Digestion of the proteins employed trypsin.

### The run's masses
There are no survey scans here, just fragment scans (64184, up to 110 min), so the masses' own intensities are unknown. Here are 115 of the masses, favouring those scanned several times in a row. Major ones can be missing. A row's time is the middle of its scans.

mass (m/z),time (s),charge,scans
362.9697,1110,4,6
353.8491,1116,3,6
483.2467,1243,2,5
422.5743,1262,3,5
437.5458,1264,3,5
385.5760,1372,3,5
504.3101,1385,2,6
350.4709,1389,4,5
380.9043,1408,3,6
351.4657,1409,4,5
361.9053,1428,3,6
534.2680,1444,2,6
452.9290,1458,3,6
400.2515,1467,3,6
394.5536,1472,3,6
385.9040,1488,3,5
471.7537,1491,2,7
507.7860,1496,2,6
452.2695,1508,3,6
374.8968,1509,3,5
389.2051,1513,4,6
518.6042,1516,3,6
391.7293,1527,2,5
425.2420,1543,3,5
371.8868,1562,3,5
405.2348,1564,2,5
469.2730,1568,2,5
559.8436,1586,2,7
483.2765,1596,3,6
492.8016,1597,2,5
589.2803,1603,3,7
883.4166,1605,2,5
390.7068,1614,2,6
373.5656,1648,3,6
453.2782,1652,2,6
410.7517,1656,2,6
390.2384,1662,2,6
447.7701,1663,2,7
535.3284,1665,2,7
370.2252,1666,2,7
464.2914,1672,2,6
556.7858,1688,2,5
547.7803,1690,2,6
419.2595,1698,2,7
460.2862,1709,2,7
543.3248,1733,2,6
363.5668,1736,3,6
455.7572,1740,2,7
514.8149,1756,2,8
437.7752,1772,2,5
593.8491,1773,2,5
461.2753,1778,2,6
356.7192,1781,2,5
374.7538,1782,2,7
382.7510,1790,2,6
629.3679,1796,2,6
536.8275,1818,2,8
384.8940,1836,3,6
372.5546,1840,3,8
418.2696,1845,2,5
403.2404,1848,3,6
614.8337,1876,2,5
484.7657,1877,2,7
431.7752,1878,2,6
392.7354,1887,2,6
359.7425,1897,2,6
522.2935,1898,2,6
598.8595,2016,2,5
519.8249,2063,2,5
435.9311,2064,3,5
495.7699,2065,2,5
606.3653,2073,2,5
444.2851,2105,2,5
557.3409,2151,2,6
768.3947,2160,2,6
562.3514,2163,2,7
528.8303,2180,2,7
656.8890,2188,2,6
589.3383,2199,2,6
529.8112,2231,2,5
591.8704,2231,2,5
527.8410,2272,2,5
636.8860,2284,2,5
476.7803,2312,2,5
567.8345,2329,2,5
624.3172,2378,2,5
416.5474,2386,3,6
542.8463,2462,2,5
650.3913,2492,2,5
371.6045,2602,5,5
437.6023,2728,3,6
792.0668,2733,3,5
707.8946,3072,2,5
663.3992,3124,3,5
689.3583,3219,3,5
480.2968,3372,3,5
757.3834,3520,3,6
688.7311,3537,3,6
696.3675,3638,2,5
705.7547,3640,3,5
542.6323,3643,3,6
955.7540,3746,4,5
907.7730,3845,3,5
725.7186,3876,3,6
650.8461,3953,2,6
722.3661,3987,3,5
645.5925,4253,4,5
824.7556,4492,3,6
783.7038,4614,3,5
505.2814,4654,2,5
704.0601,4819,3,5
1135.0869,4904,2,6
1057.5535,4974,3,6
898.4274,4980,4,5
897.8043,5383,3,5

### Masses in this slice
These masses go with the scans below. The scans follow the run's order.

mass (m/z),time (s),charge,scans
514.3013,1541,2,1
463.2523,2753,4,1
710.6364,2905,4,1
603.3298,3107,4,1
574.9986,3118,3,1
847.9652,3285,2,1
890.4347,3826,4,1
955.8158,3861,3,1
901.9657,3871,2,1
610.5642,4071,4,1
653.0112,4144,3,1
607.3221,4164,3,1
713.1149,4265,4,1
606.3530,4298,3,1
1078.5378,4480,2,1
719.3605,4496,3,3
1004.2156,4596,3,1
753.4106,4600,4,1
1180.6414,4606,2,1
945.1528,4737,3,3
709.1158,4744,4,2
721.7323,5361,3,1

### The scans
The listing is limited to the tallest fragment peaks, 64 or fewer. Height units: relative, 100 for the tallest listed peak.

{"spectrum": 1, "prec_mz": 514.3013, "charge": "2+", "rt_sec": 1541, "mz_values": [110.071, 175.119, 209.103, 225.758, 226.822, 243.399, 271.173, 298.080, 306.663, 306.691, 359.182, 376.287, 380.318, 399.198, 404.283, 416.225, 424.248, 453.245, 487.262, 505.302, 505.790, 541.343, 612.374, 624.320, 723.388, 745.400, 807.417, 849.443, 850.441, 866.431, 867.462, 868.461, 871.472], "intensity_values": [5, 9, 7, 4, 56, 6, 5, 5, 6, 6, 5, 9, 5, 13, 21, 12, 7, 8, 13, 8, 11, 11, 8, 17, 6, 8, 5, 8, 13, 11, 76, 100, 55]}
Putative IDs:
  [TMTpro]-VHAPSGR 95%
Peak annotations:
mz,ion
110.071,immonium H
175.119,y1
376.287,a1
399.198,y4-17
404.283,b1
416.225,y4
487.262,y5
505.302,precursor-18^2
505.790,precursor-17^2
541.343,b2
612.374,b3
624.320,y6

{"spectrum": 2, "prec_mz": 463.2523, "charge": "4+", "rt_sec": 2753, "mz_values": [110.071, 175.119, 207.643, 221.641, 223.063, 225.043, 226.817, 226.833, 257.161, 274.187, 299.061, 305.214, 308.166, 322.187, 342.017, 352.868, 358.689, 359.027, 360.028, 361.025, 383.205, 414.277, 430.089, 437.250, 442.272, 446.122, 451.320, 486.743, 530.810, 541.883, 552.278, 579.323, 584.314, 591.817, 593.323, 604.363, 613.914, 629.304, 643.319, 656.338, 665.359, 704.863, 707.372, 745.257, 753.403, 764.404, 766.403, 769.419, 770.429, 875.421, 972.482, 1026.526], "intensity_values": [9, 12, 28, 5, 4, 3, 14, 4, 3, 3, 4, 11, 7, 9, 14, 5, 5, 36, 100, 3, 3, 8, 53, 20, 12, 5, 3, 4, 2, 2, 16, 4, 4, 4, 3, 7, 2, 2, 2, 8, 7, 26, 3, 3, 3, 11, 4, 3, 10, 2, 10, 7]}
Putative IDs:
  [TMTpro]-HPQ[Deamidated]RPYTLDYVR 98%
Peak annotations:
mz,ion
110.071,immonium H
175.119,y1
221.641,b1^2
257.161,y2-17
274.187,y2
305.214,whole tag
383.205,PQ[Deamidated]R internal
414.277,a1
437.250,y3
442.272,b1
552.278,y4
584.314,b7-18^2
591.817,y9^2
593.323,b7^2
643.319,PQ[Deamidated]RPY internal
656.338,y10^2
665.359,y5
704.863,y11^2
707.372,b9^2
766.403,y6
1026.526,y8

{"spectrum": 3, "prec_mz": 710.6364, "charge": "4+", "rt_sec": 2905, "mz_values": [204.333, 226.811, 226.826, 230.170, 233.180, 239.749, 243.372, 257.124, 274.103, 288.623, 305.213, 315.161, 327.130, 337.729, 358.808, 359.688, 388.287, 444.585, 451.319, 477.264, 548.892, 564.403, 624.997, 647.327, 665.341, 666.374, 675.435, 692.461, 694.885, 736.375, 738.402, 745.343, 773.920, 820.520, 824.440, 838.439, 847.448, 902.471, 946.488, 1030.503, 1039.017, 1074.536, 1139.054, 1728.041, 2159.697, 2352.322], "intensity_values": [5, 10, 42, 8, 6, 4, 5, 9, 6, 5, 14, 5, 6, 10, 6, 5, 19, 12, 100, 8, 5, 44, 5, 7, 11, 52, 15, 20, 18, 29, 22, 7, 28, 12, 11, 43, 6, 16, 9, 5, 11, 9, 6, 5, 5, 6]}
Putative IDs:
  [TMTpro]-GDSTAYK[TMTpro]GSAEQSEGAQLK[TMTpro] 99%
Peak annotations:
mz,ion
257.124,GAQ internal
274.103,SEG internal
305.213,whole tag
451.319,y1
477.264,b2
564.403,y2
647.327,b4-18
665.341,b4
666.374,b7^2
675.435,y3-17
692.461,y3
694.885,b8^2
736.375,b5
738.402,b9^2
773.920,b10^2
820.520,y5
838.439,b11^2
902.471,b12^2
1030.503,b15-17^2
1039.017,b15^2
1074.536,b16^2

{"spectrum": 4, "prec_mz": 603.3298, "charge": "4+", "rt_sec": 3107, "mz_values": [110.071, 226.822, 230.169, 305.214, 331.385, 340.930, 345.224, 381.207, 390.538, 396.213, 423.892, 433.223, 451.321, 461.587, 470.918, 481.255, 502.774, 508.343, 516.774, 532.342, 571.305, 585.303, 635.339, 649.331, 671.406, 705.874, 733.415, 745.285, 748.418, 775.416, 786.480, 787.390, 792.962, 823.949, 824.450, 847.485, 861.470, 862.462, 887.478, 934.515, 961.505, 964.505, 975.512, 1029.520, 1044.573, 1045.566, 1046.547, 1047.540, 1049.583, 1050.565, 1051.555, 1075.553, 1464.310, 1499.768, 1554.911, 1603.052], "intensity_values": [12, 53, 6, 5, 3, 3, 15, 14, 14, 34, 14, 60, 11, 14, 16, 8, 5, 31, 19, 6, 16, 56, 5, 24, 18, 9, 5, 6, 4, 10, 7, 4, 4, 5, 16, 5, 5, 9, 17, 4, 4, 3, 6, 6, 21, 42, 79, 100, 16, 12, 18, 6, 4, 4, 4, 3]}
Putative IDs:
  [TMTpro]-RAGDEQAHQLISEYGK[TMTpro] 99%
Peak annotations:
mz,ion
110.071,immonium H
305.214,whole tag
390.538,b8^3
433.223,b9^3
451.321,y1
470.918,b10^3
481.255,b6^2
508.343,y2
516.774,b7^2
585.303,b8^2
649.331,b9^2
671.406,y3
705.874,b10^2
887.478,y5
961.505,b6

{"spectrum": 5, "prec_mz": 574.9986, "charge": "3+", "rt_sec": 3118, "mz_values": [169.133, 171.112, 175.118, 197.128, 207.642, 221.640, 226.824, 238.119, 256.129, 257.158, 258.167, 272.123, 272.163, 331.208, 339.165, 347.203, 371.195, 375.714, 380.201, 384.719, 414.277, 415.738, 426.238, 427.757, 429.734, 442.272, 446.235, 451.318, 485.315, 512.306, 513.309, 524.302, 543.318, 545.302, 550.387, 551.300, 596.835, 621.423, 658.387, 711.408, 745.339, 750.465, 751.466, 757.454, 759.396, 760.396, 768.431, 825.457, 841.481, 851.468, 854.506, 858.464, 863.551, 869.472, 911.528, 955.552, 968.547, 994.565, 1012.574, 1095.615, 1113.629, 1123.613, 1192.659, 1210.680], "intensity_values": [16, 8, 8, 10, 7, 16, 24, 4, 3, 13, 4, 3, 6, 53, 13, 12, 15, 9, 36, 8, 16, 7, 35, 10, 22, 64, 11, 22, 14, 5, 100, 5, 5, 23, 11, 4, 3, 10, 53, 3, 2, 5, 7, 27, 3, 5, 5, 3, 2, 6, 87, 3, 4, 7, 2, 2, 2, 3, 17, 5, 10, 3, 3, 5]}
Putative IDs:
  [TMTpro]-HAPTGTPVLVDGVR 99%
Peak annotations:
mz,ion
169.133,PV-28 internal
175.118,y1
197.128,PV internal
221.640,b1^2
238.119,PTG-18 internal
256.129,PTG internal
257.158,b2^2
272.123,VDG internal
331.208,y3
347.203,b4-18^2
375.714,b5-18^2
384.719,b5^2
414.277,a1
426.238,b6-18^2
427.757,y8^2
442.272,b1
446.235,y4
485.315,a2
513.309,b2
524.302,b8-18^2
545.302,y5
596.835,y12-18^2
658.387,y6
711.408,b4
757.454,y7
768.431,b5
841.481,a6
851.468,b6-18
854.506,y8
869.472,b6
955.552,y9
994.565,y10-18
1012.574,y10
1095.615,y11-18
1113.629,y11
1192.659,y12-18
1210.680,y12

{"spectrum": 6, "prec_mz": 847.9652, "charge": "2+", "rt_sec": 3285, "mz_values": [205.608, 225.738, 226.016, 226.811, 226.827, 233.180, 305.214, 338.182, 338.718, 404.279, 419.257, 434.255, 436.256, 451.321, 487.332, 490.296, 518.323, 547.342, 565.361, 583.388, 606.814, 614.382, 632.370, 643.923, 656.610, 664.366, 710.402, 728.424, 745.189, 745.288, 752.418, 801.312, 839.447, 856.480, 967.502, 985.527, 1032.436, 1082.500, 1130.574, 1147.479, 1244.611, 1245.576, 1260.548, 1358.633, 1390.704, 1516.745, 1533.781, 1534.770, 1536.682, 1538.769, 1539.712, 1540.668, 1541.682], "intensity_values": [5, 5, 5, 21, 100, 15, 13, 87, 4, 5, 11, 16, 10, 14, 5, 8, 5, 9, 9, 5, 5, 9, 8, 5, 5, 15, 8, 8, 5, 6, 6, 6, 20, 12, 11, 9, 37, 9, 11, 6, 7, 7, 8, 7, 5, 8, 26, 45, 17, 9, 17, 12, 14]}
Putative IDs:
  [TMTpro]-ELYEQYNK[TMTpro] 99%
Peak annotations:
mz,ion
305.214,whole tag
434.255,b1
451.321,y1
547.342,b2
565.361,y2
710.402,b3
728.424,y3
839.447,b4
856.480,y4
967.502,b5
985.527,y5
1130.574,b6
1244.611,b7

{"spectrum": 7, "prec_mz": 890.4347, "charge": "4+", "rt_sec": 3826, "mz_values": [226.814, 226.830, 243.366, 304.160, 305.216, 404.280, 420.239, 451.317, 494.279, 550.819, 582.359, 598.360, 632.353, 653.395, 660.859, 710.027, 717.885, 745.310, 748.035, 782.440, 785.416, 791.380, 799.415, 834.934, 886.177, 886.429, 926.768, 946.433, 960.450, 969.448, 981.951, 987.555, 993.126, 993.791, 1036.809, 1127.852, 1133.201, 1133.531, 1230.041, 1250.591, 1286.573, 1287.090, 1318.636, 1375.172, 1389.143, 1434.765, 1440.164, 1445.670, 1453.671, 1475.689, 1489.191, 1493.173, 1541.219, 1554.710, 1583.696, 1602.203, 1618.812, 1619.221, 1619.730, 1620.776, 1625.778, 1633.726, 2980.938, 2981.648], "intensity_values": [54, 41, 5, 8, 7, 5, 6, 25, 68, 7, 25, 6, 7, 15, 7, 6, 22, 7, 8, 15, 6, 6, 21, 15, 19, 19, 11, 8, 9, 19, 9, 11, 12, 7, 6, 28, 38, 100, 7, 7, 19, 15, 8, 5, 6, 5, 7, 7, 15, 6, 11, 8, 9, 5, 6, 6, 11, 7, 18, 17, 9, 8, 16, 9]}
Putative IDs:
  [TMTpro]-NRPSLDIYGNYAMNGRDEEYNEAMK[TMTpro] 50%
  [TMTpro]-NRPSLDLYGNYAMNGRDEEYNEAMK[TMTpro] 50%
I/L variants: identical fragment masses.
Peak annotations (top candidate):
mz,ion
305.216,whole tag
451.317,y1
494.279,b6^2
550.819,b7^2
582.359,y2
632.353,b8^2
653.395,y3
660.859,b9^2
717.885,b10^2
748.035,b17^3
782.440,y4
799.415,b11^2
834.934,b12^2
886.177,precursor-17^4
886.429,precursor-17^4 M+1
969.448,b22^3
987.555,b6
993.126,b23^3
1036.809,b24^3
1230.041,y18^2
1250.591,b19^2
1389.143,b21^2
1434.765,b10
1453.671,b22^2
1489.191,b23^2
1554.710,b24^2

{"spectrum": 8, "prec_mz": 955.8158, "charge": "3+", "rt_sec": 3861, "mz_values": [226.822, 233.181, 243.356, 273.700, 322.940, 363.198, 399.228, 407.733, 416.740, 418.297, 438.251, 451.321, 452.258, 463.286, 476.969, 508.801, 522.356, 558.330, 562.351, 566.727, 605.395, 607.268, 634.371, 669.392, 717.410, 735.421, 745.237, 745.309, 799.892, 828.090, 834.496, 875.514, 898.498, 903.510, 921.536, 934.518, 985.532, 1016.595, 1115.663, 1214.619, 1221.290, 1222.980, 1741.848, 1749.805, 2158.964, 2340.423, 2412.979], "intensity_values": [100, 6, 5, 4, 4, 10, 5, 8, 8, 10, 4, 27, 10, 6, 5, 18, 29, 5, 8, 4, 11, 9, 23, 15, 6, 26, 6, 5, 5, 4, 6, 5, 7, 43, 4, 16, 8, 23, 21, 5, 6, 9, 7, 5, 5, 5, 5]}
Putative IDs:
  [TMTpro]-LTDTPAIVSTDADEM[Oxidation]STQM[Oxidation]AK[TMTpro] 99%
Peak annotations:
mz,ion
399.228,y4^2
418.297,b1
451.321,y1
522.356,y2
605.395,y3-64
634.371,b3
669.392,y3
717.410,b4-18
735.421,b4
834.496,y5-64
875.514,a6
898.498,y5
903.510,b6
921.536,y6-64
985.532,y6
1016.595,b7
1115.663,b8

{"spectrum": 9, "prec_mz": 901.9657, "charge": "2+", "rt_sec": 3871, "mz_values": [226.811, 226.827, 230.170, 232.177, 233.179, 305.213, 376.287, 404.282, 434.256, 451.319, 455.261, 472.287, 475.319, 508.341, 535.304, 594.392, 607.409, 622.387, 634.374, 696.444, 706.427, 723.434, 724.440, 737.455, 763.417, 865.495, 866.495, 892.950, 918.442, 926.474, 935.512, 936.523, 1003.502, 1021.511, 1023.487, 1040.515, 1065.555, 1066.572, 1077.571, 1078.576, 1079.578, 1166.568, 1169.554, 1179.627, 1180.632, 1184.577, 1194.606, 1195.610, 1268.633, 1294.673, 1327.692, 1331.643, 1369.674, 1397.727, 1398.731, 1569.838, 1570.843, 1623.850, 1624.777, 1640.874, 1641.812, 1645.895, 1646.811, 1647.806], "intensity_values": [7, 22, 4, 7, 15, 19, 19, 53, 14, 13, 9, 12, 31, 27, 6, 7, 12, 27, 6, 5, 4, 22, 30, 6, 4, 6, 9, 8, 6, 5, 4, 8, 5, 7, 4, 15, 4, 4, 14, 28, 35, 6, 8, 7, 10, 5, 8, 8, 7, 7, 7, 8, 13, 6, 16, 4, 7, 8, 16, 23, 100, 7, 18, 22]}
Putative IDs:
  [TMTpro]-ETVENGSYFPLSR 99%
Peak annotations:
mz,ion
305.213,whole tag
434.256,b1
455.261,y4-17
472.287,y4
535.304,b2
634.374,b3
763.417,b4
926.474,y8
1003.502,b7-18
1021.511,b7
1023.487,y9-17
1040.515,y9
1166.568,b8-18
1169.554,y10
1184.577,b8
1268.633,y11
1331.643,b9
1369.674,y12

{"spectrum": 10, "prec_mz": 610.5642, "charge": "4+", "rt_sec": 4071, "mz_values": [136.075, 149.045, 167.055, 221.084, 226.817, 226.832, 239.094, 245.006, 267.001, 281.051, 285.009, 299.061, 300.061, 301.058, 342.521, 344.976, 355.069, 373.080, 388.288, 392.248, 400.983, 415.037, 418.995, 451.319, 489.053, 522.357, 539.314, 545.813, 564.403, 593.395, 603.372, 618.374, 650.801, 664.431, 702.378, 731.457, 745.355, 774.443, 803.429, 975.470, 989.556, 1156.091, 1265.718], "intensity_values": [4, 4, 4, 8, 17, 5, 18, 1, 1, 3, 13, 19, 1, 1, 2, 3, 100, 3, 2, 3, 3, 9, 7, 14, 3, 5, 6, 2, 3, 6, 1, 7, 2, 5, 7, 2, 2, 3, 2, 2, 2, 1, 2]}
Putative IDs:
  [TMTpro]-SFYTGDLDDPNM[Oxidation]VAAAK[TMTpro] 99%
Peak annotations:
mz,ion
136.075,immonium Y
392.248,b1
451.319,y1
522.357,y2
539.314,b2
593.395,y3
664.431,y4
702.378,b3
803.429,b4
975.470,b6

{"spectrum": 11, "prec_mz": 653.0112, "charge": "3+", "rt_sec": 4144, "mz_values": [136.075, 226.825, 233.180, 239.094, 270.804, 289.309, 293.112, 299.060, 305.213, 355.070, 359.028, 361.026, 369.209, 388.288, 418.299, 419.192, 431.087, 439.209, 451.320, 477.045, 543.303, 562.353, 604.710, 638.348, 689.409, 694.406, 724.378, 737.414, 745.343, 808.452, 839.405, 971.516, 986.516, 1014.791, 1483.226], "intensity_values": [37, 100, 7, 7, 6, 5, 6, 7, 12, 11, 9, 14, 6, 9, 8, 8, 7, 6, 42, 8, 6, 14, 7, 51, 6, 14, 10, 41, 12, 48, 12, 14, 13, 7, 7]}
Putative IDs:
  [TMTpro]-DFAVAYYEDQK[TMTpro] 99%
Peak annotations:
mz,ion
136.075,immonium Y
293.112,YE internal
305.213,whole tag
451.320,y1
562.353,y2-17
638.348,b3
694.406,y3
737.414,b4
808.452,b5
971.516,b6
986.516,y5

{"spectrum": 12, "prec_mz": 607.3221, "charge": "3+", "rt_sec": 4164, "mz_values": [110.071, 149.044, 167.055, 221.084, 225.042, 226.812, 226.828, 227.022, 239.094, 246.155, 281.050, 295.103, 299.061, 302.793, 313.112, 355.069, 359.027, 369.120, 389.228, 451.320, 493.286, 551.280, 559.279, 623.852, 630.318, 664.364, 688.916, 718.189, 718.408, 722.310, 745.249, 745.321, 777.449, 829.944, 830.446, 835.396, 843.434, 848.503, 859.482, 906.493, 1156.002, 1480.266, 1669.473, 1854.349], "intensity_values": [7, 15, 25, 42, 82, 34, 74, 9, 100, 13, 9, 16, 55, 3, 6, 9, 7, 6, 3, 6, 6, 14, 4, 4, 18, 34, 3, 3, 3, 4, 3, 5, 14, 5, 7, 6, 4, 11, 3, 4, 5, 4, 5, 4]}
Putative IDs:
  [TMTpro]-MN[Deamidated]IIEANVATPDAR 95%
Peak annotations:
mz,ion
246.155,y2
551.280,b2
559.279,y5
630.318,y6
664.364,b3
777.449,b4
843.434,y8
906.493,b5

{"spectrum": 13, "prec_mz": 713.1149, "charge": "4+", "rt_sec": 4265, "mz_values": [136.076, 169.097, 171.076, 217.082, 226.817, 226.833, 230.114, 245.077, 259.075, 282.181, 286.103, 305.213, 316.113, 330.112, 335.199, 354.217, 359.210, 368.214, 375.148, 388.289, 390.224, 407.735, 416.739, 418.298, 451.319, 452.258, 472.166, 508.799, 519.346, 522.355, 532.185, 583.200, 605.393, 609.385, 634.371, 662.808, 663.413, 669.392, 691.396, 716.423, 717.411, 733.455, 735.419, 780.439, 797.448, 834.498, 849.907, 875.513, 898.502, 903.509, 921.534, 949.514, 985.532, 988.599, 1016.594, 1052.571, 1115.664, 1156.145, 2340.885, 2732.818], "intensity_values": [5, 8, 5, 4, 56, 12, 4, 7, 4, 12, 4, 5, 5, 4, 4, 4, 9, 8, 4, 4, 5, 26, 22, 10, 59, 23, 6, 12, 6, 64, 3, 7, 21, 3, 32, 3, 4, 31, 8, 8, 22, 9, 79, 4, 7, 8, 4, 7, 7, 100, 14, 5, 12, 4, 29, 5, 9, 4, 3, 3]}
Against scan 8, this peptide measures about 16.00 Da lighter. The peaks in common include that scan's b6, b7, b8, y1, y2, y3, y5 and y6.
Putative IDs:
  [TMTpro]-LTDTPAIVSTDADEMSTQM[Oxidation]AK[TMTpro] 99%
Peak annotations:
mz,ion
169.097,PA internal
217.082,TD internal
230.114,TQ internal
245.077,DE internal
282.181,PAI internal
305.213,whole tag
316.113,ADE internal
335.199,y3^2
375.148,STDA internal
418.298,b1
451.319,y1
519.346,b2
522.355,y2
605.393,y3-64
634.371,b3
669.392,y3
717.411,b4-18
733.455,y4-64
735.419,b4
797.448,y4
834.498,y5-64
875.513,a6
898.502,y5
903.509,b6
921.534,y6-64
985.532,y6
988.599,a7
1016.594,b7
1052.571,y7-64
1115.664,b8

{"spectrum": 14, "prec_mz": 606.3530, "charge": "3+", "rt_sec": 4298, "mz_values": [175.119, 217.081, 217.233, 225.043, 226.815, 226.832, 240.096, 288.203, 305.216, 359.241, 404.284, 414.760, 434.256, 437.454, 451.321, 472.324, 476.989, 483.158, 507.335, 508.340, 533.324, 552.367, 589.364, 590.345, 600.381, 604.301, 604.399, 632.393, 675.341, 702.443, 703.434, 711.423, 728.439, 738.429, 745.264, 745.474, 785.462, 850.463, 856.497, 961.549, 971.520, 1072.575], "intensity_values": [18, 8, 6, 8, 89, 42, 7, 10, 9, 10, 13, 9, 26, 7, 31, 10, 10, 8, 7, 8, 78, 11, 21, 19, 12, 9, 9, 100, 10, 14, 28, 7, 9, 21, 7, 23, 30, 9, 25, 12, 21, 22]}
Putative IDs:
  [TMTpro]-EVVLTDAGQQLALR 99%
Peak annotations:
mz,ion
175.119,y1
217.081,TD internal
288.203,y2
305.216,whole tag
359.241,y3
434.256,b1
472.324,y4
533.324,b2
600.381,y5
604.399,a3
632.393,b3
728.439,y6
745.474,b4
785.462,y7
856.497,y8
961.549,b6
971.520,y9
1072.575,y10
Likely also present: [TMTpro]-VANLEAQLAEAQTR (3+, m/z 606.67): b3 589.364, y5 604.301, y6 675.341, b4 702.443

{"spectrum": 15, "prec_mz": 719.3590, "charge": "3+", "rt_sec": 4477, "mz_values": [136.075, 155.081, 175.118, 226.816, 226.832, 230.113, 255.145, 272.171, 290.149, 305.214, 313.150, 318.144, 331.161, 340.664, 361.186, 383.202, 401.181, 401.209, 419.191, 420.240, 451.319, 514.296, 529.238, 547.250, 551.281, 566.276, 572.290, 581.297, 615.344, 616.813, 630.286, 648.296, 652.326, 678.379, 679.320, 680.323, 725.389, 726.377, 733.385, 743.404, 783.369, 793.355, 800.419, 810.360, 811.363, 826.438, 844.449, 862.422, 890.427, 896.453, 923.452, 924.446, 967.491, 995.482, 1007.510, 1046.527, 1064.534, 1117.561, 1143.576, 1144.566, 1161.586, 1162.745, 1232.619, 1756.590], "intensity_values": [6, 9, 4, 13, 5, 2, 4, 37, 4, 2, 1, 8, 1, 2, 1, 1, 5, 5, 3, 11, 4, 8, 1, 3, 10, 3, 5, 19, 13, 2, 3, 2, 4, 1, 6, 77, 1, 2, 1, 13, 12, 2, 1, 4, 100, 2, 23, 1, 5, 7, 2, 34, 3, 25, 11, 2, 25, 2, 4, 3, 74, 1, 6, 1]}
Putative IDs:
  [TMTpro]-DMEMLAPGYTQTLEPR 99%
Peak annotations:
mz,ion
136.075,immonium Y
155.081,PG internal
175.118,y1
230.113,TQ internal
255.145,y2-17
272.171,y2
305.214,whole tag
313.150,TQT-18 internal
318.144,PGY internal
331.161,TQT internal
383.202,y3-18
401.209,y3
419.191,PGYT internal
420.240,b1
514.296,y4
547.250,PGYTQ internal
551.281,b2
572.290,y10-18^2
581.297,y10^2
615.344,y5
616.813,y11^2
648.296,PGYTQT internal
652.326,a3
680.323,b3
725.389,y6-18
726.377,y6-17
743.404,y6
783.369,a4
793.355,b4-18
811.363,b4
826.438,y7-18
844.449,y7
896.453,a5
924.446,b5
967.491,a6
995.482,b6
1007.510,y8
1046.527,y9-18
1064.534,y9
1143.576,y10-18
1144.566,y10-17
1161.586,y10
1232.619,y11

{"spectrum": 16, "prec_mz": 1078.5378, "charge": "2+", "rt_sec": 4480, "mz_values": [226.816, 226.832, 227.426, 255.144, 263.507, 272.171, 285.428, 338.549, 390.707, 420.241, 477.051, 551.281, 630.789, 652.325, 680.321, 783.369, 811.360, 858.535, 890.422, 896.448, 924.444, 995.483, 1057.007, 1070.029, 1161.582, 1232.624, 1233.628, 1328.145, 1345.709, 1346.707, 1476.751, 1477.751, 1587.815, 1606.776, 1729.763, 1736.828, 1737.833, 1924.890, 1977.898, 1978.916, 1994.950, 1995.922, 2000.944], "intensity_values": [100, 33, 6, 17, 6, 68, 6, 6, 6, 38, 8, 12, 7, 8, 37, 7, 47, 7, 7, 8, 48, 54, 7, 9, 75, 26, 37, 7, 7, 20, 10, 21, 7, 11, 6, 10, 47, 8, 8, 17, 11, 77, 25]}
The same neutral mass as scan 15, at another charge and at about the same time. Shared peaks include scan 15's b2, b3, b4, b5, b6, y2, y10 and y11.
Putative IDs:
  [TMTpro]-DMEMLAPGYTQTLEPR 90%
Peak annotations:
mz,ion
255.144,y2-17
272.171,y2
420.241,b1
551.281,b2
652.325,a3
680.321,b3
783.369,a4
811.360,b4
896.448,a5
924.444,b5
995.483,b6
1070.029,precursor-17^2
1161.582,y10
1232.624,y11
1233.628,y11 M+1
1345.709,y12
1476.751,y13
1736.828,y15
1737.833,b13-18

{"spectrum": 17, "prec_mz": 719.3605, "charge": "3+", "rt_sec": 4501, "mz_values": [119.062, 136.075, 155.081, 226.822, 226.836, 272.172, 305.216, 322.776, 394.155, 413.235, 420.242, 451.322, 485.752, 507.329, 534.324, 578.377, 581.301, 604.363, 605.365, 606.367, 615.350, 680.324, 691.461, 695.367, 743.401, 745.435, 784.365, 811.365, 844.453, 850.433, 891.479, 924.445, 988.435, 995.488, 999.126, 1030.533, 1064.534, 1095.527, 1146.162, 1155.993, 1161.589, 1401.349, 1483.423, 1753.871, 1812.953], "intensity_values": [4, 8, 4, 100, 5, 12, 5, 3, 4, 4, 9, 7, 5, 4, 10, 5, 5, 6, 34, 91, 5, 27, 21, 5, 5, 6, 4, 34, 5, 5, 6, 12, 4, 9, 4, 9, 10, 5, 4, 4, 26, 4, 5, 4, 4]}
Same neutral mass as scan 16, at another charge and at about the same time. Recurring here: scan 16's b1, b3, b4, b5, b6, y2 and y10.
Putative IDs:
  [TMTpro]-DMEMLAPGYTQTLEPR 99%
Peak annotations:
mz,ion
136.075,immonium Y
272.172,y2
305.216,whole tag
420.242,b1
581.301,y10^2
615.350,y5
680.324,b3
743.401,y6
811.365,b4
844.453,y7
924.445,b5
995.488,b6
1064.534,y9
1161.589,y10

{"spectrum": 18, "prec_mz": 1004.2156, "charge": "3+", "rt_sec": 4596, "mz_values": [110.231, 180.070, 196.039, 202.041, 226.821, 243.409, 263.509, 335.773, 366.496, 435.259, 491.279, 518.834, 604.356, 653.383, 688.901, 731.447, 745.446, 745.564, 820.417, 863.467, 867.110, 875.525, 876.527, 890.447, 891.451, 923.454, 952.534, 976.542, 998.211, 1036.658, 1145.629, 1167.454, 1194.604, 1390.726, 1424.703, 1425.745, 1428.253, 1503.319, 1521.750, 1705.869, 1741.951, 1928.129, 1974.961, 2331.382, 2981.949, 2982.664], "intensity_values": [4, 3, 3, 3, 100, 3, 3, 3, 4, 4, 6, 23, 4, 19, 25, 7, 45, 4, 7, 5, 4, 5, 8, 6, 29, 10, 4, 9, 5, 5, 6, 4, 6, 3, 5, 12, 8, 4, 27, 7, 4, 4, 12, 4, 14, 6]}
Putative IDs:
  [TMTpro]-GELK[TMTpro]PGDALPTESALQTEFGVSR 90%
Peak annotations:
mz,ion
491.279,b2
518.834,b4^2
604.356,b3
653.383,b7^2
688.901,b8^2
745.446,b9^2
923.454,y8
952.534,b13^2
998.211,precursor-18^3
1036.658,b4
1194.604,y11
1424.703,y13
1521.750,y14
1705.869,y16
1974.961,y19

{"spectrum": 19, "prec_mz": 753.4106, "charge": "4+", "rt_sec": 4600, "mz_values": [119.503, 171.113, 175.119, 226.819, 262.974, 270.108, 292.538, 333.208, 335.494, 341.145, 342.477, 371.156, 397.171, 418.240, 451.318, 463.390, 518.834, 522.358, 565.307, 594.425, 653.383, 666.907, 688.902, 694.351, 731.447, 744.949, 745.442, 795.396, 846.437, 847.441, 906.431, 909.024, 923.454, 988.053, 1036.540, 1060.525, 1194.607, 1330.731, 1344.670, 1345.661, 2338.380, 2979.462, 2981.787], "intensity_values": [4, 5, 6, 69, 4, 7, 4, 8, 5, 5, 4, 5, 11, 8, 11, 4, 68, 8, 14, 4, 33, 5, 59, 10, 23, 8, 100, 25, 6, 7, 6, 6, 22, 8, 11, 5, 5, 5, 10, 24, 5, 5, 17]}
Same neutral mass as scan 18, in a different charge state and at about the same time. The peaks in common include scan 18's b4^2, b7^2, b8^2, b9^2, y8 and y11.
Putative IDs:
  [TMTpro]-GELK[TMTpro]PGDALPTESALQTEFGVSR 99%
Peak annotations:
mz,ion
175.119,y1
270.108,PGD internal
341.145,PGDA internal
418.240,y4
518.834,b4^2
565.307,y5
653.383,b7^2
688.902,b8^2
694.351,y6
745.442,b9^2
795.396,y7
906.431,y8-17
909.024,b12^2
923.454,y8
988.053,b14^2
1036.540,y9
1194.607,y11

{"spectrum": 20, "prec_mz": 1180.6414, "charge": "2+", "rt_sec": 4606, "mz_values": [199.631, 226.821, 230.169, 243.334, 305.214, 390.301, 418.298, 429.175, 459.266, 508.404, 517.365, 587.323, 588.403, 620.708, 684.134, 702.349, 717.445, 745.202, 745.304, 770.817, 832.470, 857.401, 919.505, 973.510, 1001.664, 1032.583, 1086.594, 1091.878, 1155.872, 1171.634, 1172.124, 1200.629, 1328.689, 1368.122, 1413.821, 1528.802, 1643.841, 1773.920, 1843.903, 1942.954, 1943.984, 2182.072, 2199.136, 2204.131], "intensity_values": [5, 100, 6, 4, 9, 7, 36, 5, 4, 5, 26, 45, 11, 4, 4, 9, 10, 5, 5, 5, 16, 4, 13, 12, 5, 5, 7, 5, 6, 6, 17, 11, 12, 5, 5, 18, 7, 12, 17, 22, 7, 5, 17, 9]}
Putative IDs:
  [TMTpro]-IVAEDSIQNLSALDQGQVR 99%
Peak annotations:
mz,ion
305.214,whole tag
390.301,a1
418.298,b1
429.175,DQGQ internal
459.266,y4
517.365,b2
587.323,y5
588.403,b3
702.349,y6
717.445,b4
832.470,b5
919.505,b6
973.510,y9
1032.583,b7
1086.594,y10
1171.634,precursor-18^2
1172.124,precursor-17^2
1200.629,y11
1328.689,y12
1528.802,y14
1643.841,y15
1843.903,y17
1942.954,y18

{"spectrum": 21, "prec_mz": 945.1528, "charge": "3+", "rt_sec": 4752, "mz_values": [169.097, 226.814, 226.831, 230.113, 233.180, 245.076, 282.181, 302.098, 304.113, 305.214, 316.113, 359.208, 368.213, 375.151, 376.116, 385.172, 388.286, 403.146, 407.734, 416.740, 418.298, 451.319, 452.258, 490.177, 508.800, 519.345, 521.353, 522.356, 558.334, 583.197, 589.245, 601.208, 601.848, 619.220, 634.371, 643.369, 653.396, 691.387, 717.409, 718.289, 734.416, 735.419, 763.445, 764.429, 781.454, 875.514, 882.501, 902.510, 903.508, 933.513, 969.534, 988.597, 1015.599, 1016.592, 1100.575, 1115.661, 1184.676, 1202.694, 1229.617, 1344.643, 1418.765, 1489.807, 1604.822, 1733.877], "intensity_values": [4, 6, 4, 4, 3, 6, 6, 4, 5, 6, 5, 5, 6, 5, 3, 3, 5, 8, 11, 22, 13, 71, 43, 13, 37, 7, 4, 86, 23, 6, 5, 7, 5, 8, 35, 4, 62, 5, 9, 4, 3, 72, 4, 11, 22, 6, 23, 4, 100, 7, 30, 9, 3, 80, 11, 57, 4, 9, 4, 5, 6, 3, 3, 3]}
Against scan 13, the neutral mass is about 15.99 Da lighter. The peaks in common include that scan's b2, b3, b4, b6, b7, b8, y1 and y2. Shifted by that mass: scan 13's y3 to 653.396, y4 to 781.454, y5 to 882.501, y6 to 969.534.
Putative IDs:
  [TMTpro]-LTDTPAIVSTDADEMSTQMAK[TMTpro] 99%
Peak annotations:
mz,ion
169.097,PA internal
230.113,TQ internal
245.076,DE internal
282.181,PAI internal
302.098,DAD internal
304.113,STD internal
305.214,whole tag
316.113,ADE internal
375.151,STDA internal
376.116,DEM internal
385.172,DTPA internal
403.146,TDAD internal
418.298,b1
451.319,y1
519.345,b2
522.356,y2
634.371,b3
653.396,y3
717.409,b4-18
735.419,b4
763.445,y4-18
764.429,y4-17
781.454,y4
875.514,a6
882.501,y5
903.508,b6
969.534,y6
988.597,a7
1016.592,b7
1100.575,y7
1115.661,b8
1184.676,b9-18
1202.694,b9
1229.617,y8
1344.643,y9
1418.765,b11
1489.807,b12
1604.822,b13
1733.877,b14

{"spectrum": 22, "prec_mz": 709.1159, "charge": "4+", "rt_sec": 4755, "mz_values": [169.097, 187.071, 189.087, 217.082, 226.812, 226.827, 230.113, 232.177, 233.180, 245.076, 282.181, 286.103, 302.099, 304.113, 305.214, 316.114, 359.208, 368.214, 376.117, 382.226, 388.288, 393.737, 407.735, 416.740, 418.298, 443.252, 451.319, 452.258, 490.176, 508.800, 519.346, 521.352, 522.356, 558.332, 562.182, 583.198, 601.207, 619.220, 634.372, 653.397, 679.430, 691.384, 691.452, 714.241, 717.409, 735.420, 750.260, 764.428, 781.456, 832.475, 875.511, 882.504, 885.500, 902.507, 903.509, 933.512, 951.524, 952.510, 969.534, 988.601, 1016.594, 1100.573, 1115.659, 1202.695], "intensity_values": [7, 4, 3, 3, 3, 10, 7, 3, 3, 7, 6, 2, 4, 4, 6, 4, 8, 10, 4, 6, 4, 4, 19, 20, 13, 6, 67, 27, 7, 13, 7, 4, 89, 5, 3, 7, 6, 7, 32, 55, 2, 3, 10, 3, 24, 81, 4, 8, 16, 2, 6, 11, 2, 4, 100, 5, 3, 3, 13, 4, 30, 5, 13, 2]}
The same neutral mass as scan 21, in a different charge state and at about the same time. Shared peaks include scan 21's b9, y1, y2, y3, y4, y5, y6 and y7.
Putative IDs:
  [TMTpro]-LTDTPAIVSTDADEMSTQMAK[TMTpro] 99%
Peak annotations:
mz,ion
169.097,PA internal
187.071,DA internal
189.087,ST internal
217.082,TD internal
230.113,TQ internal
245.076,DE internal
282.181,PAI internal
286.103,STD-18 internal
302.099,DAD internal
304.113,STD internal
305.214,whole tag
316.114,ADE internal
376.117,DEM internal
418.298,b1
451.319,y1
519.346,b2
522.356,y2
634.372,b3
653.397,y3
717.409,b4-18
735.420,b4
764.428,y4-17
781.456,y4
832.475,b5
875.511,a6
882.504,y5
885.500,b6-18
903.509,b6
951.524,y6-18
952.510,y6-17
969.534,y6
988.601,a7
1016.594,b7
1100.573,y7
1115.659,b8
1202.695,b9

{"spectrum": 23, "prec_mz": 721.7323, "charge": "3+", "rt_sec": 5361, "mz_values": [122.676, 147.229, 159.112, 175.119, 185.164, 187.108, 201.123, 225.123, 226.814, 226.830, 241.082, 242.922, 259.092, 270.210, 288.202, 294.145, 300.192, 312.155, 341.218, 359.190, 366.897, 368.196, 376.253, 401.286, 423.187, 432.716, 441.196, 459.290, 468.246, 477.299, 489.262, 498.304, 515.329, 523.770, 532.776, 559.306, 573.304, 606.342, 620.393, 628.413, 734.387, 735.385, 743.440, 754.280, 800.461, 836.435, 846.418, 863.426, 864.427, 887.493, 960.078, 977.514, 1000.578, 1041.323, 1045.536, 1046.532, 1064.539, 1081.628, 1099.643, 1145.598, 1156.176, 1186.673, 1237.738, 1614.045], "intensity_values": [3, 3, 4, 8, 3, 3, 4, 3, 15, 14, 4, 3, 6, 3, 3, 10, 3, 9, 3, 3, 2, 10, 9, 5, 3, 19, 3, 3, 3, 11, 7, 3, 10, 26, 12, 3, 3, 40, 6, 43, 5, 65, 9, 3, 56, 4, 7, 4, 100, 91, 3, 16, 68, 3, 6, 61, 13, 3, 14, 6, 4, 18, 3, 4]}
Putative IDs:
  [TMTpro]-ATEEELSVLSGDLNLLR 99%
Peak annotations:
mz,ion
159.112,SV-28 internal
175.119,y1
187.108,SV internal
201.123,LS internal
241.082,EE-18 internal
259.092,EE internal
288.202,y2
300.192,LSV internal
341.218,LNL internal
376.253,b1
401.286,y3
459.290,b2-18
477.299,b2
498.304,y4-17
515.329,y4
606.342,b3
628.413,y5
735.385,b4
743.440,y6
800.461,y7
836.435,a5
846.418,b5-18
864.427,b5
887.493,y8
977.514,b6
1000.578,y9
1046.532,b7-18
1064.539,b7
1081.628,y10-18
1099.643,y10
1145.598,b8-18
1186.673,y11

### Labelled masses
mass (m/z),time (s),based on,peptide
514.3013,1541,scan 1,[TMTpro]-VHAPSGR
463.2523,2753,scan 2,[TMTpro]-HPQ[Deamidated]RPYTLDYVR
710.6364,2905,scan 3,[TMTpro]-GDSTAYK[TMTpro]GSAEQSEGAQLK[TMTpro]
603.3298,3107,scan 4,[TMTpro]-RAGDEQAHQLISEYGK[TMTpro]
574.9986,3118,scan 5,[TMTpro]-HAPTGTPVLVDGVR
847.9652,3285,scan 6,[TMTpro]-ELYEQYNK[TMTpro]
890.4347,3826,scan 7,[TMTpro]-NRPSLDIYGNYAMNGRDEEYNEAMK[TMTpro] (I or L uncertain)
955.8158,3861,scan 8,[TMTpro]-LTDTPAIVSTDADEM[Oxidation]STQM[Oxidation]AK[TMTpro]
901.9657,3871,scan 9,[TMTpro]-ETVENGSYFPLSR
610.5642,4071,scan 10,[TMTpro]-SFYTGDLDDPNM[Oxidation]VAAAK[TMTpro]
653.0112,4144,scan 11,[TMTpro]-DFAVAYYEDQK[TMTpro]
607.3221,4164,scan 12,[TMTpro]-MN[Deamidated]IIEANVATPDAR
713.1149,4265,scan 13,[TMTpro]-LTDTPAIVSTDADEMSTQM[Oxidation]AK[TMTpro]
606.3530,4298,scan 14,[TMTpro]-EVVLTDAGQQLALR
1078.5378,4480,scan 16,[TMTpro]-DMEMLAPGYTQTLEPR
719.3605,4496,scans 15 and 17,[TMTpro]-DMEMLAPGYTQTLEPR
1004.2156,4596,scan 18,[TMTpro]-GELK[TMTpro]PGDALPTESALQTEFGVSR
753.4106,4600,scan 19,[TMTpro]-GELK[TMTpro]PGDALPTESALQTEFGVSR
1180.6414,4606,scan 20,[TMTpro]-IVAEDSIQNLSALDQGQVR
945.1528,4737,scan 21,[TMTpro]-LTDTPAIVSTDADEMSTQMAK[TMTpro]
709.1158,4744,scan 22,[TMTpro]-LTDTPAIVSTDADEMSTQMAK[TMTpro]
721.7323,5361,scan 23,[TMTpro]-ATEEELSVLSGDLNLLR